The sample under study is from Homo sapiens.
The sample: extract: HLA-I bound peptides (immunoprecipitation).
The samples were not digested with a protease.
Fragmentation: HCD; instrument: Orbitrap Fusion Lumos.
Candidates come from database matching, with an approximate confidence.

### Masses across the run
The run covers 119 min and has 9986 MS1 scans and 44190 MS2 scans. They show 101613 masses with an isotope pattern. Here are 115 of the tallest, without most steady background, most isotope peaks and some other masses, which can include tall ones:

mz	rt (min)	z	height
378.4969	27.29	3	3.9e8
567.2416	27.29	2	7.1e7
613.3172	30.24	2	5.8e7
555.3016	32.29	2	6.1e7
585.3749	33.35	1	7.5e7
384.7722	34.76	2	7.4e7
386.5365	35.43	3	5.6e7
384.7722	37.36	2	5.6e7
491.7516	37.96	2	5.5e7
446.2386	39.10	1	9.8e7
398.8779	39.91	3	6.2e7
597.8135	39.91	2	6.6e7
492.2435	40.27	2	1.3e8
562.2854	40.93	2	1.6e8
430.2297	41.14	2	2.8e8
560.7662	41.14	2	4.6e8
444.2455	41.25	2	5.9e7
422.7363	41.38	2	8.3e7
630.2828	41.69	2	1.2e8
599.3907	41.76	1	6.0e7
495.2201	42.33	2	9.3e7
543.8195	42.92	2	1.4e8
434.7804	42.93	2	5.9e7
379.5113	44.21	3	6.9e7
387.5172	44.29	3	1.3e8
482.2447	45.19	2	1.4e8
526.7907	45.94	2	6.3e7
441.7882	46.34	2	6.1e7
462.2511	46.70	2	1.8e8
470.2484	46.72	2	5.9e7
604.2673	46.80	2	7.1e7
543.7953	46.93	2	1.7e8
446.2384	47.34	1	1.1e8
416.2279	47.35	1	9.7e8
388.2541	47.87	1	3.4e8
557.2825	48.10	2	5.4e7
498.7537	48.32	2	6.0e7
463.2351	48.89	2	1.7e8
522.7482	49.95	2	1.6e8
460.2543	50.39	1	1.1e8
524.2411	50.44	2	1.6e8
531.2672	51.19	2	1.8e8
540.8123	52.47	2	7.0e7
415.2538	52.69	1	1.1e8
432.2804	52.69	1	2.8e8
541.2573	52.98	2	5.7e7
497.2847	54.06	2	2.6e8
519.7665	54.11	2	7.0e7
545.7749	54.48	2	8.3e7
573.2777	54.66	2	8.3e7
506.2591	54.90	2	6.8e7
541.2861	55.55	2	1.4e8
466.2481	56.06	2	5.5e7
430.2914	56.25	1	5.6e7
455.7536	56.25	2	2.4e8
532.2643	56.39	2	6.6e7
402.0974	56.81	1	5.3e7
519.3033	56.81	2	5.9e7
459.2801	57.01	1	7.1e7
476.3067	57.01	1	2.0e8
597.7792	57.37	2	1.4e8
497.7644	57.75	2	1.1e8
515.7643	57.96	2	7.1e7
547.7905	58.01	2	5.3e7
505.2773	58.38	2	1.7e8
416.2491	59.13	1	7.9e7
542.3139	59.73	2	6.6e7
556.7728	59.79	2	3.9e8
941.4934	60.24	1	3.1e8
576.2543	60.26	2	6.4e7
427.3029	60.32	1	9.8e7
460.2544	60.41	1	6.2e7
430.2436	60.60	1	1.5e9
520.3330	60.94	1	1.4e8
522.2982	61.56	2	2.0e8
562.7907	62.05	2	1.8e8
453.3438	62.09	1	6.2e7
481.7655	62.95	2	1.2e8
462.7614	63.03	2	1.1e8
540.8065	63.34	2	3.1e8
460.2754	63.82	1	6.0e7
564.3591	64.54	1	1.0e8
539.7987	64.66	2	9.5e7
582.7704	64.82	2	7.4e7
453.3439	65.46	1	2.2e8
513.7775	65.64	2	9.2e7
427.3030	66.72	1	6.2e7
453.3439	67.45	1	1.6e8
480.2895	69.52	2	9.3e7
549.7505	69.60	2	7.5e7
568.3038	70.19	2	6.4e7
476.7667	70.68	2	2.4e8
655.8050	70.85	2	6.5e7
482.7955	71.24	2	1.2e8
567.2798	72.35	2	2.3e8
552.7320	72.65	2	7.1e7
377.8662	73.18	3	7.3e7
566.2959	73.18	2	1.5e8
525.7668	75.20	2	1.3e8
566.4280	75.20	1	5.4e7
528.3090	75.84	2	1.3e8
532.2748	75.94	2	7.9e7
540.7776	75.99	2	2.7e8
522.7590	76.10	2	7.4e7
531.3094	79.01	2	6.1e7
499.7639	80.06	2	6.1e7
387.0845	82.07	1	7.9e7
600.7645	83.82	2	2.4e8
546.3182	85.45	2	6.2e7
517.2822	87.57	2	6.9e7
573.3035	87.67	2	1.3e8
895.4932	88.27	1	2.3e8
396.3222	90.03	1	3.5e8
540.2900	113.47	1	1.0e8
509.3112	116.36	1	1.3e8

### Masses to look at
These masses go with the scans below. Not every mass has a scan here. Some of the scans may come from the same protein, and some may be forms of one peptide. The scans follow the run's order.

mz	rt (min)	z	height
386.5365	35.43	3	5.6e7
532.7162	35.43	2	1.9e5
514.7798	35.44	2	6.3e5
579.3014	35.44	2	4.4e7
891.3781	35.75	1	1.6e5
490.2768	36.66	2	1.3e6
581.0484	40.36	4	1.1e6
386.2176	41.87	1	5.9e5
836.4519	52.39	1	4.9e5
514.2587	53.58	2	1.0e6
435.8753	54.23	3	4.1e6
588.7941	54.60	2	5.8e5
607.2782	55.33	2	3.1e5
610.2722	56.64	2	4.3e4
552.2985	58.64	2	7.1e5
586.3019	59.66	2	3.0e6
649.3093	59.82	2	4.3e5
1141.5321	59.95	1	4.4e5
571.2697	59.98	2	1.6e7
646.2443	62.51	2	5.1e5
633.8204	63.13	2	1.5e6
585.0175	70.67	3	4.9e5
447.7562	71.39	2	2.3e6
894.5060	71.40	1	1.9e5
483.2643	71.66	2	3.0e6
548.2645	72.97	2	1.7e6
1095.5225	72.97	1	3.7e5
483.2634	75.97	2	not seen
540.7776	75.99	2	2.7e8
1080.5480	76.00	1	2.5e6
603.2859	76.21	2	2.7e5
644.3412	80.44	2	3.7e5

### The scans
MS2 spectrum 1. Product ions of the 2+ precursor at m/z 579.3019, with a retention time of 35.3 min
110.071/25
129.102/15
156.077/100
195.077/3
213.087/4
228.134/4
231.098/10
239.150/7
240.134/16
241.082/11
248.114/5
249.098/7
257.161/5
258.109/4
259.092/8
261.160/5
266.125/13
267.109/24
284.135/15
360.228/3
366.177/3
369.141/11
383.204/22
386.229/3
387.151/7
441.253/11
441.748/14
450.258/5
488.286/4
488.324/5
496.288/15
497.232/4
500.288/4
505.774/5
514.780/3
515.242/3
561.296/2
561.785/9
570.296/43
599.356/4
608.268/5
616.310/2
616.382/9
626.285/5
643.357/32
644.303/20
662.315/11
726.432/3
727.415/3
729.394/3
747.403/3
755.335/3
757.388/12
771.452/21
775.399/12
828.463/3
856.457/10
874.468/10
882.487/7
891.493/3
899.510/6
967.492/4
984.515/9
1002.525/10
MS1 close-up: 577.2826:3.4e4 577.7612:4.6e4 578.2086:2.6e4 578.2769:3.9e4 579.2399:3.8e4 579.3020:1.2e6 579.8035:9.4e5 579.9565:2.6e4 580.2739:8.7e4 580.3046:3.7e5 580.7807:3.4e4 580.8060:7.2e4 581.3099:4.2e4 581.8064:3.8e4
Annotation:
110.071,H immonium
156.077,y1
228.134,int VQ
231.098,a2
240.134,y4-NH3 2+
241.082,b2-H2O
257.161,int QK
258.109,int EQ
259.092,b2
261.160,int FI
266.125,y2-H2O
267.109,y2-NH3
284.135,y2
360.228,int FIV
366.177,y3-NH3
369.141,b3-H2O
383.204,y3
386.229,y6 2+
387.151,b3
441.748,y7-NH3 2+
450.258,y7 2+
488.286,int FIVQ
488.324,int KFIV
496.288,y4
497.232,b4-H2O
505.774,y8-H2O 2+
514.780,y8 2+
515.242,b4
570.296,precursor-H2O 2+
643.357,y5
644.303,b5-H2O
662.315,b5
747.403,a6
757.388,b6-H2O
771.452,y6
775.399,b6
856.457,b7-H2O
874.468,b7
882.487,y7-NH3
899.510,y7
984.515,b8-H2O
1002.525,b8
Leading candidate: EEQKFIVQH - secure
Protein: Asialoglycoprotein receptor 2 (ASGR2, P07307)

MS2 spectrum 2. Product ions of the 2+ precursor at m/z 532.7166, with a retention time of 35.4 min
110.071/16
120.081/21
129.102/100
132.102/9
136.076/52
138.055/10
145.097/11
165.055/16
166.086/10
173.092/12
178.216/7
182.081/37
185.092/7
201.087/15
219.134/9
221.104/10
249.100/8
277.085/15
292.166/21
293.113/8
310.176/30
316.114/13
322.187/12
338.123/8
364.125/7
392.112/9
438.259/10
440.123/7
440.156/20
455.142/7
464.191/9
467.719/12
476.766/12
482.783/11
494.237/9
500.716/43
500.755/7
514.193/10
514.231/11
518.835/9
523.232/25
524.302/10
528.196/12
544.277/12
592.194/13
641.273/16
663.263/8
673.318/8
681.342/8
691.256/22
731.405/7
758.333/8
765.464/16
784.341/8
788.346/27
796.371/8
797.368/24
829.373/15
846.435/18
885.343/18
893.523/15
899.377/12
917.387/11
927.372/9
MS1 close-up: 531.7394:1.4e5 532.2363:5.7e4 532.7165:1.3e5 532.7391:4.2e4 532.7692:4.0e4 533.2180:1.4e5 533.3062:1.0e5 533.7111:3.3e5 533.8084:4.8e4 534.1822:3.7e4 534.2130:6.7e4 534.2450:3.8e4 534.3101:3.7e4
Annotation:
136.076,Y immonium
182.081,y1
277.085,b2
292.166,y2-H2O
310.176,y2
316.114,int DEA
392.112,b3
500.716,precursor-CH4SO 2+
528.196,b5-CH4SO
544.277,y4
592.194,b5
673.318,y5
691.256,b6-CH4SO
788.346,y6
899.377,y7-H2O
917.387,y7
Leading candidate: M(+15.99)EDEAYKY - secure
Protein: Rho GTPase-activating protein 5 (ARHGAP5, Q13017)

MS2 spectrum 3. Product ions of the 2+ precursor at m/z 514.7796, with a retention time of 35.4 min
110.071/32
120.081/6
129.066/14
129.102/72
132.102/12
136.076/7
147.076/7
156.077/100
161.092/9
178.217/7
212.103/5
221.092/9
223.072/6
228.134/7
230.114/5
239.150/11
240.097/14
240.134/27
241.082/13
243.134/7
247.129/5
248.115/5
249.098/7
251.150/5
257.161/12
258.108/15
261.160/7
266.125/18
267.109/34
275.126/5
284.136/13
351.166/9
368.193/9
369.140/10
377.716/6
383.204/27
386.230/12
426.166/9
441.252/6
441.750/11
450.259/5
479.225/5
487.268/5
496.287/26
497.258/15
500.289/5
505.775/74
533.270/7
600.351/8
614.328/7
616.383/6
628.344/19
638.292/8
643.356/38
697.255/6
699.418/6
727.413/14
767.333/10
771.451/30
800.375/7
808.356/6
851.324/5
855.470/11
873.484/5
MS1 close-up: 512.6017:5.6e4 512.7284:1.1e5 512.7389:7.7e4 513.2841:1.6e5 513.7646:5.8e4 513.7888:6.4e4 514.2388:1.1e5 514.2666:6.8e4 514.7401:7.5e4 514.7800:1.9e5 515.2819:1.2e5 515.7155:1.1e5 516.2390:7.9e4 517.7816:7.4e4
Relative to scan 1, this peptide measures about 129.04 Da lighter. The peaks in common include scan 1's y1, y2, y3, y4, y5, y6, y6 2+ and y7 2+. Moved by the same mass: scan 1's b3 to 258.108 (b2 here), b5 to 533.270 (b4 here), b8 to 873.484 (b7 here).
Annotation:
110.071,H immonium
120.081,F immonium
156.077,y1
228.134,int VQ
230.114,a2
240.097,b2-H2O
240.134,y4-NH3 2+
241.082,b2-NH3
257.161,int QK
258.108,b2
261.160,int FI
266.125,y2-H2O
267.109,y2-NH3
284.136,y2
368.193,b3-H2O
377.716,y6-NH3 2+
383.204,y3
386.230,y6 2+
441.750,y7-NH3 2+
450.259,y7 2+
496.287,y4
505.775,precursor-H2O 2+
533.270,b4
628.344,b5-H2O
643.356,y5
727.413,b6-H2O
771.451,y6
855.470,b7-H2O
873.484,b7
Leading candidate: EQKFIVQH - secure
Protein: Asialoglycoprotein receptor 2 (ASGR2, P07307)

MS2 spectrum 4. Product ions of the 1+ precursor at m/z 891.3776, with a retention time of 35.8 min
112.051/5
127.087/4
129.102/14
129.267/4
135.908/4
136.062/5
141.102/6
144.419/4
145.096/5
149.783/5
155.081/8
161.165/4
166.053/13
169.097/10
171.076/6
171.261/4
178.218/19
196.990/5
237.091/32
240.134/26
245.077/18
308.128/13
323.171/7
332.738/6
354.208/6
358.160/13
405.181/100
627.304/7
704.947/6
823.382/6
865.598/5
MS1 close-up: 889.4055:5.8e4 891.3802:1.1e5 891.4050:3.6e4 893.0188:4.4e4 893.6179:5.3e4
Annotation:
141.102,int PA-CO
166.053,y1
169.097,int PA
237.091,y2
240.134,int PAA
245.077,b2
308.128,y3
358.160,b3
405.181,y4
Leading candidate: DEIEPAAM(+15.99) - secure
Protein: Nucleolin (NCL, P19338)

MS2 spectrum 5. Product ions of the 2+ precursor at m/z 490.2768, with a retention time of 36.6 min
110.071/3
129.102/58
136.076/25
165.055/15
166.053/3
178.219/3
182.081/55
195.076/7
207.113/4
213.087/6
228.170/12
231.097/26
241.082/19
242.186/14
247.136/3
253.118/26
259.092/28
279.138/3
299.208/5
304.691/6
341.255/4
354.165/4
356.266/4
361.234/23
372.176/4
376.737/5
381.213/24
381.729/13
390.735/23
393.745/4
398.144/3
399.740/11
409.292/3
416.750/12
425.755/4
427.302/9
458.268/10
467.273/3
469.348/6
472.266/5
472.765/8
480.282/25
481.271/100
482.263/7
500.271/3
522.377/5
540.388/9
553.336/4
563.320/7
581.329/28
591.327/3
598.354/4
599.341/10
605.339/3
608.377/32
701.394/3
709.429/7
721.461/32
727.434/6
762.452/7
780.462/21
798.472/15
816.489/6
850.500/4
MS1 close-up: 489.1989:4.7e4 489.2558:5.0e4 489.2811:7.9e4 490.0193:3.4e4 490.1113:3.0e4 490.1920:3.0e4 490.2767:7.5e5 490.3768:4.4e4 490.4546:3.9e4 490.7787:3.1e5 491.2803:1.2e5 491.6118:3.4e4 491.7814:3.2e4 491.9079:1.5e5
Annotation:
136.076,Y immonium
182.081,y1
228.170,int KV
231.097,a2
241.082,b2-H2O
242.186,int LK
253.118,y2
259.092,b2
299.208,int VKA
304.691,y5 2+
341.255,int LKV
354.165,b3-H2O
356.266,int KVK
361.234,y6 2+
372.176,b3
381.213,y3
390.735,b7-H2O 2+
399.740,b7 2+
416.750,y7-H2O 2+
425.755,y7 2+
427.302,int KVKA
469.348,int LKVK
480.282,y4
481.271,precursor-H2O 2+
482.263,b4-H2O
500.271,b4
581.329,b5-H2O
599.341,b5
608.377,y5
709.429,b6-H2O
721.461,y6
727.434,b6
780.462,b7-H2O
798.472,b7
850.500,y7
Leading candidate: EELKVKAY - secure
Protein: Ubiquitin-like-conjugating enzyme ATG3 (ATG3, Q9NT62)

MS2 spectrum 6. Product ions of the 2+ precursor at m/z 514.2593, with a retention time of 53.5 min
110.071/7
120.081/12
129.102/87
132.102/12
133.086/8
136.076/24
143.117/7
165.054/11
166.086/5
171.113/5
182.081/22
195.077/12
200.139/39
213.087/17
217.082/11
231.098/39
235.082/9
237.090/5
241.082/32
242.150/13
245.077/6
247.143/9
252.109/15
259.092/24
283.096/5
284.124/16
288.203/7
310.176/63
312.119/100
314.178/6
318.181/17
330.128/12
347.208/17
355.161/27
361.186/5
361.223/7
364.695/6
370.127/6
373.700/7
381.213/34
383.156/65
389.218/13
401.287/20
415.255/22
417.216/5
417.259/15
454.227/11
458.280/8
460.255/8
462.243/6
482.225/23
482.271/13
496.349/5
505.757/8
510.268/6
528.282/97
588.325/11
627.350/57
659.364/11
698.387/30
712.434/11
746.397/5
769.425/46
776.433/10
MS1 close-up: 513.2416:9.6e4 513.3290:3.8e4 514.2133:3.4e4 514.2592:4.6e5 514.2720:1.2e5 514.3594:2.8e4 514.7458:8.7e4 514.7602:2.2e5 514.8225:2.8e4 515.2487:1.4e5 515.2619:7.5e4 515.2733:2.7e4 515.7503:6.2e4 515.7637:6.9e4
Annotation:
120.081,F immonium
136.076,Y immonium
143.117,int AV-CO
171.113,int AV
182.081,y1
200.139,int AK
231.098,a2
241.082,b2-H2O
242.150,int AAV
247.143,int VF
259.092,b2
310.176,y2
312.119,b3-H2O
314.178,y5 2+
318.181,int AVF
330.128,b3
347.208,int FAK
381.213,y3
383.156,b4-H2O
389.218,int AAVF
482.225,b5-H2O
510.268,y4-H2O
528.282,y4
627.350,y5
698.387,y6
769.425,y7
Leading candidate: EEAAVFAKY - secure
Protein: Fat storage-inducing transmembrane protein 1 (FITM1, A5D6W6)

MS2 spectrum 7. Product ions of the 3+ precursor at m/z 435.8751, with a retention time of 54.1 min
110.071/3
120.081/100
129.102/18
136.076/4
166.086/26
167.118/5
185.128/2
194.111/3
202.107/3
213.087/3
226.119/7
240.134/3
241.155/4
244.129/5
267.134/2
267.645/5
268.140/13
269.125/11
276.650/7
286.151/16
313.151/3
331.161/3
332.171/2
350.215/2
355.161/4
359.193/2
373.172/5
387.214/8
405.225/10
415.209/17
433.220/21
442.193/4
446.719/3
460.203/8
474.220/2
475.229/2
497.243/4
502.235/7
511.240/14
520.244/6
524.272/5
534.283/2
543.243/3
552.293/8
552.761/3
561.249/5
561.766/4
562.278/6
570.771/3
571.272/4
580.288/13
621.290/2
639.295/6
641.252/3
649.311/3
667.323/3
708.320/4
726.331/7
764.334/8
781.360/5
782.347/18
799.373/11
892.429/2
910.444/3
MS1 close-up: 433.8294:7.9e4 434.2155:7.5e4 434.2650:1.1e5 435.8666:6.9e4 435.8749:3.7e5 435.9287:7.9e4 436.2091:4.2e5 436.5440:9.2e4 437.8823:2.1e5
Annotation:
120.081,F immonium
166.086,y1
244.129,int DK
267.134,y2
268.140,b2-H2O
269.125,b2-NH3
286.151,b2
313.151,int SDK-H2O
331.161,int SDK
355.161,int DKE-H2O
359.193,int KET
373.172,int DKE
405.225,a3
415.209,b3-H2O
433.220,b3
446.719,b7-H2O 2+
460.203,int SDKE
474.220,int DKET
511.240,b8-H2O 2+
520.244,b8 2+
524.272,y4
552.293,a4
561.766,b9-H2O 2+
562.278,b4-H2O
570.771,b9 2+
571.272,b9 2+ M+1
580.288,b4
621.290,y5-H2O
639.295,y5
649.311,b5-H2O
667.323,b5
708.320,y6-H2O
726.331,y6
764.334,b6-H2O
782.347,b6
892.429,b7-H2O
910.444,b7
Leading candidate: ERFFSDKETF - secure
Protein: ADP-dependent glucokinase (ADPGK, Q9BRR6)

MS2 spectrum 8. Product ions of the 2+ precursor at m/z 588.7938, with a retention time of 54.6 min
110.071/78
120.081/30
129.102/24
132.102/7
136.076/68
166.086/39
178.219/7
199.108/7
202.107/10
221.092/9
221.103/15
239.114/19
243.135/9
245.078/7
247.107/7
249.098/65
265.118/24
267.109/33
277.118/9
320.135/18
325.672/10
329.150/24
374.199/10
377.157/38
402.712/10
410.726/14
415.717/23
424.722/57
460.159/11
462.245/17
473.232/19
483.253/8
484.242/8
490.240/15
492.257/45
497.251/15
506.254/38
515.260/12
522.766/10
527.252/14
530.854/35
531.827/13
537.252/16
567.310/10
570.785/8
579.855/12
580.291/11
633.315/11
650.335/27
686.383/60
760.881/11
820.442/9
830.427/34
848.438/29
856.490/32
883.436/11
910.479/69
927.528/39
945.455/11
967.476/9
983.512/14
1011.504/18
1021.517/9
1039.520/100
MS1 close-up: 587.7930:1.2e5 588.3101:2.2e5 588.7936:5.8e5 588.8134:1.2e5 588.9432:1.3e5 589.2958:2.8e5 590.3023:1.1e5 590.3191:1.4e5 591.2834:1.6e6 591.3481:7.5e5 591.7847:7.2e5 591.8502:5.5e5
Annotation:
110.071,H immonium
120.081,F immonium
136.076,Y immonium
166.086,y1
199.108,int PT
239.114,a2
247.107,int TY-H2O
249.098,b2-H2O
265.118,int TY
267.109,b2
325.672,b5 2+
329.150,y2
374.199,b6 2+
415.717,b7-H2O 2+
424.722,b7 2+
497.251,b8-H2O 2+
506.254,b8 2+
527.252,y4
537.252,b4
633.315,b5-NH3
650.335,b5
820.442,a7
830.427,b7-H2O
848.438,b7
910.479,y7
983.512,a8
1011.504,b8
1021.517,y8-H2O
1039.520,y8
Leading candidate: HENRLPTYF - secure
Protein: Very large A-kinase anchor protein (CRYBG3, Q68DQ2)

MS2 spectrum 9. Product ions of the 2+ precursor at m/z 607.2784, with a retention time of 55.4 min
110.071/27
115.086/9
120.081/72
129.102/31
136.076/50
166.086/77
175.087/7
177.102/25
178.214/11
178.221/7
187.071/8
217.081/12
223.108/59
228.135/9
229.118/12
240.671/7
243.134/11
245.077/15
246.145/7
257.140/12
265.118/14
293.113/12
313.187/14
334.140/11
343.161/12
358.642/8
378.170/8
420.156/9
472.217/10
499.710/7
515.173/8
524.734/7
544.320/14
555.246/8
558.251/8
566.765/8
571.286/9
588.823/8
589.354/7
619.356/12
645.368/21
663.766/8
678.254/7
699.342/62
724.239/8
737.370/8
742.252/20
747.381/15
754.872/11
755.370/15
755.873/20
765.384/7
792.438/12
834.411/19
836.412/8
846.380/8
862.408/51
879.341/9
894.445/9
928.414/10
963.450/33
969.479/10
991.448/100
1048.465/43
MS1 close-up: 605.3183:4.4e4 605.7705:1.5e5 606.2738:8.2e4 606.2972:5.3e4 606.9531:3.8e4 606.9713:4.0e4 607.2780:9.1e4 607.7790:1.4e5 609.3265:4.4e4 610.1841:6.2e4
Annotation:
120.081,F immonium
136.076,Y immonium
166.086,y1
187.071,int EG
217.081,a2
223.108,y2
228.135,int VQ
245.077,b2
265.118,int YE-CO
293.113,int YE
334.140,y3-H2O
472.217,b4
524.734,b9 2+
571.286,b5
699.342,b6
834.411,a7
862.408,b7
963.450,a8
969.479,y8
991.448,b8
1048.465,b9
Leading candidate: DEARVQYEGF - secure
Protein: Ribosome biogenesis protein BMS1 homolog (BMS1, Q14692)

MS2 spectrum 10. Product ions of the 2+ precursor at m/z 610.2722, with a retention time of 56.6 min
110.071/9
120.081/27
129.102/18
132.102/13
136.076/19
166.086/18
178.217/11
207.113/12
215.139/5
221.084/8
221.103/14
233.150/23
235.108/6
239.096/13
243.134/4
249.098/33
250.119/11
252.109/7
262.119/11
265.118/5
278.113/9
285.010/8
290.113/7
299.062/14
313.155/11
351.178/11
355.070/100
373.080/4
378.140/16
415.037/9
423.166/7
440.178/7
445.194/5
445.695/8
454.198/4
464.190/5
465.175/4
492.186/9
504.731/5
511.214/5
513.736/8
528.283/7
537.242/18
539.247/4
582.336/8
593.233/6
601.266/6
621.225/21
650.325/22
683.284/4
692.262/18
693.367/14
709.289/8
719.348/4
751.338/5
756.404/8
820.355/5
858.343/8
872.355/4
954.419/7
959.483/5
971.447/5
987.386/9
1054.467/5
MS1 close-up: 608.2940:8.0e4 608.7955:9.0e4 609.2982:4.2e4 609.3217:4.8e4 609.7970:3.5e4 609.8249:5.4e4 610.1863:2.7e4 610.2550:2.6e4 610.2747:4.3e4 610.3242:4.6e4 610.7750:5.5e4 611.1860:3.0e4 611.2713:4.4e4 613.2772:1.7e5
Annotation:
110.071,H immonium
120.081,F immonium
166.086,y1
221.103,a2
249.098,b2
313.155,y2
378.140,b3
445.194,b8-H2O 2+
454.198,b8 2+
464.190,a4
492.186,b4
528.283,y4
593.233,a5
601.266,precursor-H2O 2+
621.225,b5
692.262,b6
820.355,b7
954.419,y8-NH3
971.447,y8
1054.467,b9
Leading candidate: (-17.03)-QHENEAKSFF - secure
Protein: Transcription initiation factor TFIID subunit 5 (TAF5, Q15542)

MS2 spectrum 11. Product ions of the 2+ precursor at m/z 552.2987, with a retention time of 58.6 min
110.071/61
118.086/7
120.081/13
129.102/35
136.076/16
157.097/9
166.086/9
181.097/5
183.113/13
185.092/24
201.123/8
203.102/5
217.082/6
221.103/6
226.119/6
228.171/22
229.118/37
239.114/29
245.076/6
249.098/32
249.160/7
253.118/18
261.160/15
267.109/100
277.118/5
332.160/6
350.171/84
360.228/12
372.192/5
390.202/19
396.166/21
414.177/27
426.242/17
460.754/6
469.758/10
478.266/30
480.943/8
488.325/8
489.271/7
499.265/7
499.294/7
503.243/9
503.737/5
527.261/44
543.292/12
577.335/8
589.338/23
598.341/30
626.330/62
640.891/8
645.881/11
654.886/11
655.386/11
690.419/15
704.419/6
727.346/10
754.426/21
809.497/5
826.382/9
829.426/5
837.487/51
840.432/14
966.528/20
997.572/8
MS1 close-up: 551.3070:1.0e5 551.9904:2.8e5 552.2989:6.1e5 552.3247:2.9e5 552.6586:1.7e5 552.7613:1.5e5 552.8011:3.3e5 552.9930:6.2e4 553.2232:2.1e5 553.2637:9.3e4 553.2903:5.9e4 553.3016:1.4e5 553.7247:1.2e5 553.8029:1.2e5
Annotation:
110.071,H immonium
120.081,F immonium
157.097,int PS-CO
166.086,y1
185.092,int PS
228.171,int VK
239.114,a2
249.098,b2-H2O
253.118,y2
261.160,int FL
267.109,b2
277.118,int EF
332.160,y3-H2O
350.171,y3
360.228,int FLV
372.192,int EFL-H2O
390.202,int EFL
396.166,b3-H2O
414.177,b3
426.242,b7 2+
460.754,b8-H2O 2+
469.758,b8 2+
478.266,y4
488.325,int FLVK
489.271,int EFLV
499.265,a4
527.261,b4
543.292,precursor-H2O 2+
577.335,y5
626.330,b5
690.419,y6
754.426,b6
837.487,y7
966.528,y8
Leading candidate: HEFLVKPSF - secure
Protein: DNA mismatch repair protein Msh2 (MSH2, P43246)

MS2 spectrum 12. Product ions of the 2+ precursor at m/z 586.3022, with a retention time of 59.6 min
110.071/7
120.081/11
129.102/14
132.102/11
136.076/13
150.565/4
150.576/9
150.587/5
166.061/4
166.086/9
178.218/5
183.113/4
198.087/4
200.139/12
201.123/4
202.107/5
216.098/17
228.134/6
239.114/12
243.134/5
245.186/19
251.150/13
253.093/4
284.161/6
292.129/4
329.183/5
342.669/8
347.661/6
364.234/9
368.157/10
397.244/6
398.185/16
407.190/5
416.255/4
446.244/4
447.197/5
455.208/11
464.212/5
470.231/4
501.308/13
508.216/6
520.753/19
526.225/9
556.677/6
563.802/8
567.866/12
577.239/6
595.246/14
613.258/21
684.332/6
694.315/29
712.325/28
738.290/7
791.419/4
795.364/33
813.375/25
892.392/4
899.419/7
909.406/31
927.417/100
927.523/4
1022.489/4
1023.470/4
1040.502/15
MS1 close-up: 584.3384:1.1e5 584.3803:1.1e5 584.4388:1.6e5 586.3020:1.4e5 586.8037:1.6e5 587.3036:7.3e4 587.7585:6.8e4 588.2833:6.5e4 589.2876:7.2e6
Annotation:
110.071,H immonium
132.102,y1
183.113,int VT-H2O
198.087,int TN-H2O
200.139,int NL-CO
201.123,int VT
216.098,int TN
228.134,int NL
239.114,b2
245.186,y2
329.183,int TNL
347.661,b7-H2O 2+
368.157,b3
398.185,b8-H2O 2+
407.190,b8 2+
455.208,b9-H2O 2+
464.212,b9 2+
508.216,b5-H2O
520.753,b10 2+
526.225,b5
595.246,b6-H2O
613.258,b6
684.332,a7
694.315,b7-H2O
712.325,b7
795.364,b8-H2O
813.375,b8
899.419,a9
909.406,b9-H2O
927.417,b9
1022.489,b10-H2O
1023.470,b10-NH3
1040.502,b10
Leading candidate: THEGTSVTNLL - secure
Protein: Very large A-kinase anchor protein (CRYBG3, Q68DQ2)

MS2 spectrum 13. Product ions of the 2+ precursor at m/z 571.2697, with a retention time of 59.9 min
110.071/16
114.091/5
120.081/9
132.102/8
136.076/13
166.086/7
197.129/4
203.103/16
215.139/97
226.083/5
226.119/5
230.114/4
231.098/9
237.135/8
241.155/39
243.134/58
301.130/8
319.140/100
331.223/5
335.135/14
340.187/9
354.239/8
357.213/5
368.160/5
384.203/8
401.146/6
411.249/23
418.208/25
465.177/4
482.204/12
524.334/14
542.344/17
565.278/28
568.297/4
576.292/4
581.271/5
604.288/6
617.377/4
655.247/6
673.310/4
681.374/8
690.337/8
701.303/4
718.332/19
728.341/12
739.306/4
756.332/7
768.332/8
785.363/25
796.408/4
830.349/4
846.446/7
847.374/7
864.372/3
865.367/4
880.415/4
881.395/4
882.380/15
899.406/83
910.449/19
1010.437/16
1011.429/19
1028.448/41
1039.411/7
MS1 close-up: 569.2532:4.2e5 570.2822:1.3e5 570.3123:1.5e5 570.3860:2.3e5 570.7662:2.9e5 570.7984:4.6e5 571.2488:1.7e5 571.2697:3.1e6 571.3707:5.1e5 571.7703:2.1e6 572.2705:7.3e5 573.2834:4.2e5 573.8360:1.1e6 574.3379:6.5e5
Annotation:
110.071,H immonium
120.081,F immonium
136.076,Y immonium
215.139,a2
237.135,int VH
243.134,b2
301.130,y2-H2O
319.140,y2
335.135,int NGY
368.160,int GYF
384.203,int FVH
418.208,y3
482.204,int NGYF
565.278,y4
728.341,y5
785.363,y6
882.380,y7-NH3
899.406,y7
1010.437,y8-H2O
1011.429,y8-NH3
1028.448,y8
Leading candidate: IENGYFVHY - secure
Protein: Inter-alpha-trypsin inhibitor heavy chain H4 (ITIH4, Q14624)

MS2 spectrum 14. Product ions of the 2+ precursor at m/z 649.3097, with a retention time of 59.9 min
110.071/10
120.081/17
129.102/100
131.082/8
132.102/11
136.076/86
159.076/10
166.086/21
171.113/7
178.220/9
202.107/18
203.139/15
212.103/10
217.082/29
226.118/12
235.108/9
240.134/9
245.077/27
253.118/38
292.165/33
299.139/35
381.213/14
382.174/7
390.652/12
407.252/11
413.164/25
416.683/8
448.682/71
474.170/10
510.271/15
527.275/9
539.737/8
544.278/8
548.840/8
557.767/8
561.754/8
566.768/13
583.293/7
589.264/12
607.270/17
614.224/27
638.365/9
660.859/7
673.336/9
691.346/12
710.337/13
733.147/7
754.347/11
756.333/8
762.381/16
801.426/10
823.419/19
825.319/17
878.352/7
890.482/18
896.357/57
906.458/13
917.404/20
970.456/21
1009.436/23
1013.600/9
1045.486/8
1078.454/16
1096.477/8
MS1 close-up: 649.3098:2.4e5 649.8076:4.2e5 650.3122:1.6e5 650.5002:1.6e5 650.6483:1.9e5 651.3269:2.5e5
Annotation:
120.081,F immonium
136.076,Y immonium
166.086,y1
217.082,a2
235.108,y2-H2O
245.077,b2
253.118,y2
381.213,y3
382.174,int AFY
510.271,int YKAF
527.275,y8 2+
544.278,y4
557.767,b9-H2O 2+
566.768,b9 2+
589.264,b5-H2O
607.270,b5
673.336,y5-H2O
691.346,y5
754.347,b6
762.381,y6
890.482,y7
917.404,b7
1045.486,b8
Leading candidate: DEYKAFYKSF - secure
Protein: Endoplasmin (HSP90B1, P14625)

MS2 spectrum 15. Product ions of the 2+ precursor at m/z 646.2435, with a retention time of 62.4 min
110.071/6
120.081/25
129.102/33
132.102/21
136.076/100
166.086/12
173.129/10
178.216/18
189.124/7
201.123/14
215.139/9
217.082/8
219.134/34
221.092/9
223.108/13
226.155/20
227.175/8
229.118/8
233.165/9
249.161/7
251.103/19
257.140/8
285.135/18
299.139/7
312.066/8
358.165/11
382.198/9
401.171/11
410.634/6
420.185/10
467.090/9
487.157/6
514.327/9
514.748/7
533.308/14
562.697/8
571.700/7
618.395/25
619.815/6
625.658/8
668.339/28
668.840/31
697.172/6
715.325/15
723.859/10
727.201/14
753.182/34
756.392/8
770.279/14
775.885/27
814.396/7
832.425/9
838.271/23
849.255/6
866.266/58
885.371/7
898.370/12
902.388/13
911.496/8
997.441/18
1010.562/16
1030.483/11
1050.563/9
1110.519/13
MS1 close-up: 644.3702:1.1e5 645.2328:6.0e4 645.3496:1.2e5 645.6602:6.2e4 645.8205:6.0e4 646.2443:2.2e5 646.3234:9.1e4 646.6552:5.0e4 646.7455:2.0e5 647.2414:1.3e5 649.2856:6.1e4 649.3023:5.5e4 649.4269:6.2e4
Annotation: -
Leading candidate: no confident match

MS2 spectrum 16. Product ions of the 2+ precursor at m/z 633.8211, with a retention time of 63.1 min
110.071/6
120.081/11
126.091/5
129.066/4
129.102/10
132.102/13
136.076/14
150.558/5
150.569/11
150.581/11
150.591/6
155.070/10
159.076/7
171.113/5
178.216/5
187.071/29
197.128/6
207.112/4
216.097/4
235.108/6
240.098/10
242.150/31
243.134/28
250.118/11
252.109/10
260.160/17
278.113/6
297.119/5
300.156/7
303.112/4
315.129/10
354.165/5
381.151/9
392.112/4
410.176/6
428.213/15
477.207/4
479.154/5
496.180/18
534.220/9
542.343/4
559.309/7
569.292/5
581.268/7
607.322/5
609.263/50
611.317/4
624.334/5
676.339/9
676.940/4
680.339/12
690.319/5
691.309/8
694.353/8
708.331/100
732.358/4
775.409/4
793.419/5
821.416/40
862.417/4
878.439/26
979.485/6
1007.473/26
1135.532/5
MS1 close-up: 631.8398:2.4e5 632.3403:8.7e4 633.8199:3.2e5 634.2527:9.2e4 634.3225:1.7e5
Annotation:
110.071,H immonium
132.102,y1
159.076,int GE-CO
171.113,int LG
187.071,int GE
242.150,y2-H2O
243.134,y2-NH3
252.109,b2
260.160,y2
297.119,int GEQ-H2O
300.156,int LGE
315.129,int GEQ
381.151,b3
428.213,y4-H2O
479.154,b4-NH3
496.180,b4
559.309,y5
581.268,a5
609.263,b5
680.339,a6
690.319,b6-H2O
691.309,b6-NH3
708.331,b6
793.419,a7
821.416,b7
878.439,b8
979.485,a9
1007.473,b9
1135.532,b10
Leading candidate: NHEDLVLGEQI - secure
Protein: Tyrosine-protein kinase Fes/Fps (FES, P07332)

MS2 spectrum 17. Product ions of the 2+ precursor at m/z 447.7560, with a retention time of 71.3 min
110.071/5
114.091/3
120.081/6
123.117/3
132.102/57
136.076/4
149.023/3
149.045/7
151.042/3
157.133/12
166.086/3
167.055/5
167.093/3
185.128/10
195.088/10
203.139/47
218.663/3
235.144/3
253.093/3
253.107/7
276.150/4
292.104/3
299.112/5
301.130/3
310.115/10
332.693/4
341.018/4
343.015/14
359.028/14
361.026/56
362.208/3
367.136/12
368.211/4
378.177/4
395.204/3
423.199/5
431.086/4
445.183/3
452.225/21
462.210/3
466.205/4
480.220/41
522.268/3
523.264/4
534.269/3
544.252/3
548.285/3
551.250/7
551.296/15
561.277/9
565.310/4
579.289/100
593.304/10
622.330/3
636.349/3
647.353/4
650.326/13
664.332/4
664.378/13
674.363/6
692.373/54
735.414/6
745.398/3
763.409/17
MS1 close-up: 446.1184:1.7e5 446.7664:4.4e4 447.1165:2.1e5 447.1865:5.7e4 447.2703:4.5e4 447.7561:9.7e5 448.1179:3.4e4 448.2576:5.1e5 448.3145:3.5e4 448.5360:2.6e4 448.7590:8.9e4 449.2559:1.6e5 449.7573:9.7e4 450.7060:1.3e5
Annotation:
110.071,H immonium
114.091,y1-H2O
132.102,y1
167.093,a2
185.128,y2-H2O
195.088,b2
203.139,y2
253.093,int HD
292.104,b3-H2O
310.115,b3
367.136,b4
423.199,int HDGI
452.225,a5
462.210,b5-H2O
480.220,b5
551.296,a6
561.277,b6-H2O
579.289,b6
664.378,a7
674.363,b7-H2O
692.373,b7
735.414,a8
745.398,b8-H2O
763.409,b8
Leading candidate: GHDGIVLAL - secure
Protein: E3 ubiquitin-protein ligase TRAF7 (TRAF7, Q6Q0C0)

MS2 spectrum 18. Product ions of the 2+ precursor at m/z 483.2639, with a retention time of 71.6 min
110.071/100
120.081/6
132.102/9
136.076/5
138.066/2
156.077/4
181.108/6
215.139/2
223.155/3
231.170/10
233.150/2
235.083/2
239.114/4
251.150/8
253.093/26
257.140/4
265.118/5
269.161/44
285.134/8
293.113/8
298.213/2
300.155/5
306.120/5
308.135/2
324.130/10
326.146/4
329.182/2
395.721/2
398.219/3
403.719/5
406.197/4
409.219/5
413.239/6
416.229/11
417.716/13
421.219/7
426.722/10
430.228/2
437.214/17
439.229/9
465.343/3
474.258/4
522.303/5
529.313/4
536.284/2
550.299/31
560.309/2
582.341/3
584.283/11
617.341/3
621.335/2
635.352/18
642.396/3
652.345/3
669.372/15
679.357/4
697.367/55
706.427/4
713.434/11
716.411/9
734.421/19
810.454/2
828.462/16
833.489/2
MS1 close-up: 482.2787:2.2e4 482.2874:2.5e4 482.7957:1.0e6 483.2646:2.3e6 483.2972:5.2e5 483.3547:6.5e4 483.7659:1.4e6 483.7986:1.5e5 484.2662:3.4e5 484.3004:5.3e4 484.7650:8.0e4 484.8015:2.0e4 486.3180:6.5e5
Annotation:
110.071,H immonium
120.081,F immonium
132.102,y1
235.083,b2-H2O
251.150,y2-H2O
253.093,b2
257.140,int FH-CO
269.161,y2
285.134,int FH
298.213,int ALL
300.155,int DAL
306.120,b3-H2O
324.130,b3
398.219,y3-H2O
409.219,a4
413.239,int DALL
416.229,y3
417.716,b7 2+
437.214,b4
474.258,precursor-H2O 2+
522.303,a5
529.313,y4
550.299,b5
642.396,y5
669.372,a6
679.357,b6-H2O
697.367,b6
713.434,y6
810.454,y7-H2O
828.462,y7
Leading candidate: HDALLFHL - secure
Protein: Asialoglycoprotein receptor 2 (ASGR2, P07307)
Probably co-isolated: THSLPVVVI, 2+, precursor 482.80. Ions: y2 231.170, b2 239.114, b3 326.146, b4 439.229, b5 536.284, b6 635.352, b7 734.421, b8 833.489

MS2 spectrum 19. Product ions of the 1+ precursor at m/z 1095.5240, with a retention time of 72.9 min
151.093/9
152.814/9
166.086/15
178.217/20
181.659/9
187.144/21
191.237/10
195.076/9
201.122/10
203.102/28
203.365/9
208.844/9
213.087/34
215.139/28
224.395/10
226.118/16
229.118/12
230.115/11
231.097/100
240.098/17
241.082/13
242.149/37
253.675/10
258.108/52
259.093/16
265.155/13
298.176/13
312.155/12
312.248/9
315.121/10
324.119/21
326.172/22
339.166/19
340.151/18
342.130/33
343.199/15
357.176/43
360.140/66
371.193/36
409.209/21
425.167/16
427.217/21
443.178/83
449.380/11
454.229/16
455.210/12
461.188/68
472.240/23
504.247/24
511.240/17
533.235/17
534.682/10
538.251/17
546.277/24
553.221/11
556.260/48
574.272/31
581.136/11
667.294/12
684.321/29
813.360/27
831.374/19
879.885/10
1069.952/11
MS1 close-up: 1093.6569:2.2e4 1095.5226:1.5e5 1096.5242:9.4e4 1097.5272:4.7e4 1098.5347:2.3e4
Annotation:
166.086,y1
203.102,a2
231.097,b2
265.155,y2
339.166,int QEV-H2O
343.199,int TLQ
357.176,int QEV
360.140,b3
371.193,int LQE
443.178,b4-H2O
461.188,b4
472.240,int ETLQ
504.247,y4-H2O
546.277,a5
556.260,b5-H2O
574.272,b5
684.321,b6-H2O
813.360,b7-H2O
831.374,b7
Leading candidate: TEETLQEVF - secure
Protein: Nucleolin (NCL, P19338)

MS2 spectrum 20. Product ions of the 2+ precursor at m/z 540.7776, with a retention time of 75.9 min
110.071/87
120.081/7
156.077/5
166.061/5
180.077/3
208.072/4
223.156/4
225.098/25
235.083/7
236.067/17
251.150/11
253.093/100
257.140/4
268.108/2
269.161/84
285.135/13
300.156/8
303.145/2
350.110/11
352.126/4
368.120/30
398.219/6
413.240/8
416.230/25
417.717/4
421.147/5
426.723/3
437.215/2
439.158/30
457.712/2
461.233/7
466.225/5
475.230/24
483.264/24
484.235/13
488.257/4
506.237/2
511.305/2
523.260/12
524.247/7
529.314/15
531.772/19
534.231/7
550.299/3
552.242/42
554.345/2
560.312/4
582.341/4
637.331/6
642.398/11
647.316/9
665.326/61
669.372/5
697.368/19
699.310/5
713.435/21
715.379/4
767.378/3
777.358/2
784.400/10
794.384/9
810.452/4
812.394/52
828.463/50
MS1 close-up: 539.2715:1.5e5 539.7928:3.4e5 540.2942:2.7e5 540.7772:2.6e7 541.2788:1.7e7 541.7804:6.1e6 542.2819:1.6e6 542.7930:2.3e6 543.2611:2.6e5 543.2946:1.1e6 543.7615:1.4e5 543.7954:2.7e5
Against scan 18, the neutral mass is about 115.03 Da heavier. The peaks in common include scan 18's y2, y3, y4, y5, y6 and y7. Shifted by that mass: scan 18's b2 to 368.120 (b3 here), b3 to 439.158 (b4 here), b4 to 552.242 (b5 here), b5 to 665.326 (b6 here), b6 to 812.394 (b7 here).
Annotation:
110.071,H immonium
120.081,F immonium
225.098,a2
235.083,b2-H2O
251.150,y2-H2O
253.093,b2
257.140,int FH-CO
269.161,y2
285.135,int FH
300.156,int DAL
350.110,b3-H2O
368.120,b3
398.219,y3-H2O
413.240,int DALL
416.230,y3
421.147,b4-H2O
437.215,int HDAL
439.158,b4
466.225,b8-H2O 2+
475.230,b8 2+
483.264,y8 2+
511.305,y4-H2O
524.247,a5
529.314,y4
531.772,precursor-H2O 2+
534.231,b5-H2O
552.242,b5
637.331,a6
642.398,y5
647.316,b6-H2O
665.326,b6
713.435,y6
784.400,a7
794.384,b7-H2O
810.452,y7-H2O
812.394,b7
828.463,y7
Leading candidate: DHDALLFHL - secure
Protein: Asialoglycoprotein receptor 2 (ASGR2, P07307)

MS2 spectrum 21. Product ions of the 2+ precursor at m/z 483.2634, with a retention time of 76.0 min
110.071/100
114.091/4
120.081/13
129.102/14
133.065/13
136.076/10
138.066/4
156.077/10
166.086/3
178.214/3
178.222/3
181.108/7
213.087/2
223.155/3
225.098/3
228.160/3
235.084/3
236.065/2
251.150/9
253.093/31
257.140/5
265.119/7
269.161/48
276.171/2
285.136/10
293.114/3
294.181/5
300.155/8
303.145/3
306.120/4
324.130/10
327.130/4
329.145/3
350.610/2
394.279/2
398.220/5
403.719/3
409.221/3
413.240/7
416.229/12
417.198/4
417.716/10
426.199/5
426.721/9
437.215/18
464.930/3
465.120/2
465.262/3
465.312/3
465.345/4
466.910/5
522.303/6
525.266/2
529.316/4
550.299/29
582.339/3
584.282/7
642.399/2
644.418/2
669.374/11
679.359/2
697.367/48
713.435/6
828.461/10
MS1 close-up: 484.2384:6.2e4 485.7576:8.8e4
Same precursor as scan 18, but 4 min later. Recurring here: scan 18's b6, b7 2+, y2, y3, y4, y5, y6 and y7.
Annotation:
110.071,H immonium
114.091,y1-H2O
120.081,F immonium
225.098,a2
235.084,b2-H2O
251.150,y2-H2O
253.093,b2
257.140,int FH-CO
269.161,y2
285.136,int FH
300.155,int DAL
306.120,b3-H2O
324.130,b3
398.220,y3-H2O
409.221,a4
413.240,int DALL
416.229,y3
417.716,b7 2+
437.215,b4
522.303,a5
529.316,y4
550.299,b5
642.399,y5
669.374,a6
679.359,b6-H2O
697.367,b6
713.435,y6
828.461,y7
Leading candidate: HDALLFHL - secure
Protein: Asialoglycoprotein receptor 2 (ASGR2, P07307)

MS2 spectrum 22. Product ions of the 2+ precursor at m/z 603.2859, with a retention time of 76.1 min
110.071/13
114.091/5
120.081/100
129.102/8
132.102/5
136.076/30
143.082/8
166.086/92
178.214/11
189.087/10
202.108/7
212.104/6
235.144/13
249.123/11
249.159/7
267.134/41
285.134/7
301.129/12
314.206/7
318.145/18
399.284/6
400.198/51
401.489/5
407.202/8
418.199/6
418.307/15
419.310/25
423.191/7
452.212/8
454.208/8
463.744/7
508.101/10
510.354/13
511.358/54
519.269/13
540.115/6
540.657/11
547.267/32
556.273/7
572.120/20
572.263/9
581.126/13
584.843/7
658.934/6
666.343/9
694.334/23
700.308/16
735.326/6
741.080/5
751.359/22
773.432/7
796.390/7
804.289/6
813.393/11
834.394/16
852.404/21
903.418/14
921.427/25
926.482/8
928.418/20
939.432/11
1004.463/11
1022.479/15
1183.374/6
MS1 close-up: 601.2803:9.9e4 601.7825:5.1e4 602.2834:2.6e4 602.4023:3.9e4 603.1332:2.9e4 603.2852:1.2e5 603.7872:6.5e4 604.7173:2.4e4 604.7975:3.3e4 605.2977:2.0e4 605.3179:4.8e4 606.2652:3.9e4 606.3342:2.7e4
Annotation:
110.071,H immonium
120.081,F immonium
136.076,Y immonium
166.086,y1
189.087,int TS
235.144,a2
249.123,y2-H2O
267.134,y2
285.134,int HF
301.129,int YH
400.198,b3
519.269,a4
547.267,b4
666.343,a5
694.334,b5
751.359,b6
834.394,b7-H2O
852.404,b7
921.427,b8-H2O
939.432,b8
1022.479,b9-H2O
Leading candidate: VYHFFGTSTF - secure
Protein: All-trans-retinol dehydrogenase [NAD(+)] ADH4 (ADH4, P08319)

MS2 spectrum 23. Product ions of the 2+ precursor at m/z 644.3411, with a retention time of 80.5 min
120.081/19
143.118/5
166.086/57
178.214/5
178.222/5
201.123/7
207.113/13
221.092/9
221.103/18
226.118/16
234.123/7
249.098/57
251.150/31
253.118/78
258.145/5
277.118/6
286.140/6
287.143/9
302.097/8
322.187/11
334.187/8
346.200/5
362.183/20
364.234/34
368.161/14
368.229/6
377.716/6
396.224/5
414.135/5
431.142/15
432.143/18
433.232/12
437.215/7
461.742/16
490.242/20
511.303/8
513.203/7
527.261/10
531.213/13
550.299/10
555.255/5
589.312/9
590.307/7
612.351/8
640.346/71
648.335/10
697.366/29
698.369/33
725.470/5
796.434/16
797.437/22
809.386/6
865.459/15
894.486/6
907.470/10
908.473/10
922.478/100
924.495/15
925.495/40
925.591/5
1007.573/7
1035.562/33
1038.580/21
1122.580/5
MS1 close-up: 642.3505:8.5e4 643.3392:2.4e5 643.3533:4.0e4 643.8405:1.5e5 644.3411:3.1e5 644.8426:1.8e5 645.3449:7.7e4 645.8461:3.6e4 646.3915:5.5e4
Annotation:
120.081,F immonium
166.086,y1
201.123,int IS
226.118,int PQ
251.150,b2
253.118,y2
258.145,int GIS
277.118,int FE
364.234,b3
396.224,int PQGI
433.232,b7 2+
461.742,b8 2+
511.303,b4
527.261,int HIFE
612.351,a5
640.346,b5
648.335,y6
865.459,b7
894.486,a8
922.478,b8
1007.573,a9
1035.562,b9
Leading candidate: IHIFEPQGISF - secure
Protein: Inter-alpha-trypsin inhibitor heavy chain H4 (ITIH4, Q14624)

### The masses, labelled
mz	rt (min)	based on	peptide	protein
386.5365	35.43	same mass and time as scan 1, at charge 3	EEQKFIVQH	ASGR2
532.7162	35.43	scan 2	M(+15.99)EDEAYKY	ARHGAP5
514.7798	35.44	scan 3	EQKFIVQH	ASGR2
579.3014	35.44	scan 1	EEQKFIVQH	ASGR2
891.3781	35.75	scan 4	DEIEPAAM(+15.99)	NCL
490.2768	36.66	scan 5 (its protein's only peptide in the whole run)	EELKVKAY	ATG3 (rests on one peptide)
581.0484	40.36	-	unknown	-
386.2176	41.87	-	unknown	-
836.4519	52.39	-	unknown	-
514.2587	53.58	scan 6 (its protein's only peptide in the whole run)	EEAAVFAKY	FITM1 (rests on one peptide)
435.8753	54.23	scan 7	ERFFSDKETF	ADPGK
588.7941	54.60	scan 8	HENRLPTYF	CRYBG3
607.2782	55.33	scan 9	DEARVQYEGF	BMS1
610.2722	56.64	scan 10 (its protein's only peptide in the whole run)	(-17.03)-QHENEAKSFF	TAF5 (rests on one peptide)
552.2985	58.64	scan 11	HEFLVKPSF	MSH2
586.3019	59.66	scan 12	THEGTSVTNLL	CRYBG3
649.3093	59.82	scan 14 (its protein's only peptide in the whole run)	DEYKAFYKSF	HSP90B1 (rests on one peptide)
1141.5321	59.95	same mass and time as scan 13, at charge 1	IENGYFVHY	ITIH4
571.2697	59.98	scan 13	IENGYFVHY	ITIH4
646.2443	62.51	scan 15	unknown	-
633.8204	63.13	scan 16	NHEDLVLGEQI	FES
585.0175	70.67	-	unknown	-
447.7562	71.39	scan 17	GHDGIVLAL	TRAF7
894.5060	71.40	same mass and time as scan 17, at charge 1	GHDGIVLAL	TRAF7
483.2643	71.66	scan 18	HDALLFHL	ASGR2
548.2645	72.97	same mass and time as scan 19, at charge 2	TEETLQEVF	NCL
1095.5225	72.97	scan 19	TEETLQEVF	NCL
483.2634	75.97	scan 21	HDALLFHL	ASGR2
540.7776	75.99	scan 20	DHDALLFHL	ASGR2
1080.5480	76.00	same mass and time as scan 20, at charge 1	DHDALLFHL	ASGR2
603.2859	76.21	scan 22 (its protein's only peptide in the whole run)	VYHFFGTSTF	ADH4 (rests on one peptide)
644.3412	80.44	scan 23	IHIFEPQGISF	ITIH4

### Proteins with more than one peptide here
- Scans 1, 3, 18, 20 and 21: 4 peptides of Asialoglycoprotein receptor 2 (ASGR2, P07307). These scans cover residues 142-150 and 219-227 of its 311 residues.
- Scans 4 and 19: 2 peptides of Nucleolin (NCL, P19338). These scans cover residues 168-175 and 498-506 of its 710 residues.
- Scans 8 and 12: 2 peptides of Very large A-kinase anchor protein (CRYBG3, Q68DQ2). These scans cover residues 1093-1103 and 1921-1929 of its 2970 residues.
- Scans 13 and 23: 2 peptides of Inter-alpha-trypsin inhibitor heavy chain H4 (ITIH4, Q14624). These scans cover residues 176-186 and 254-262 of its 930 residues.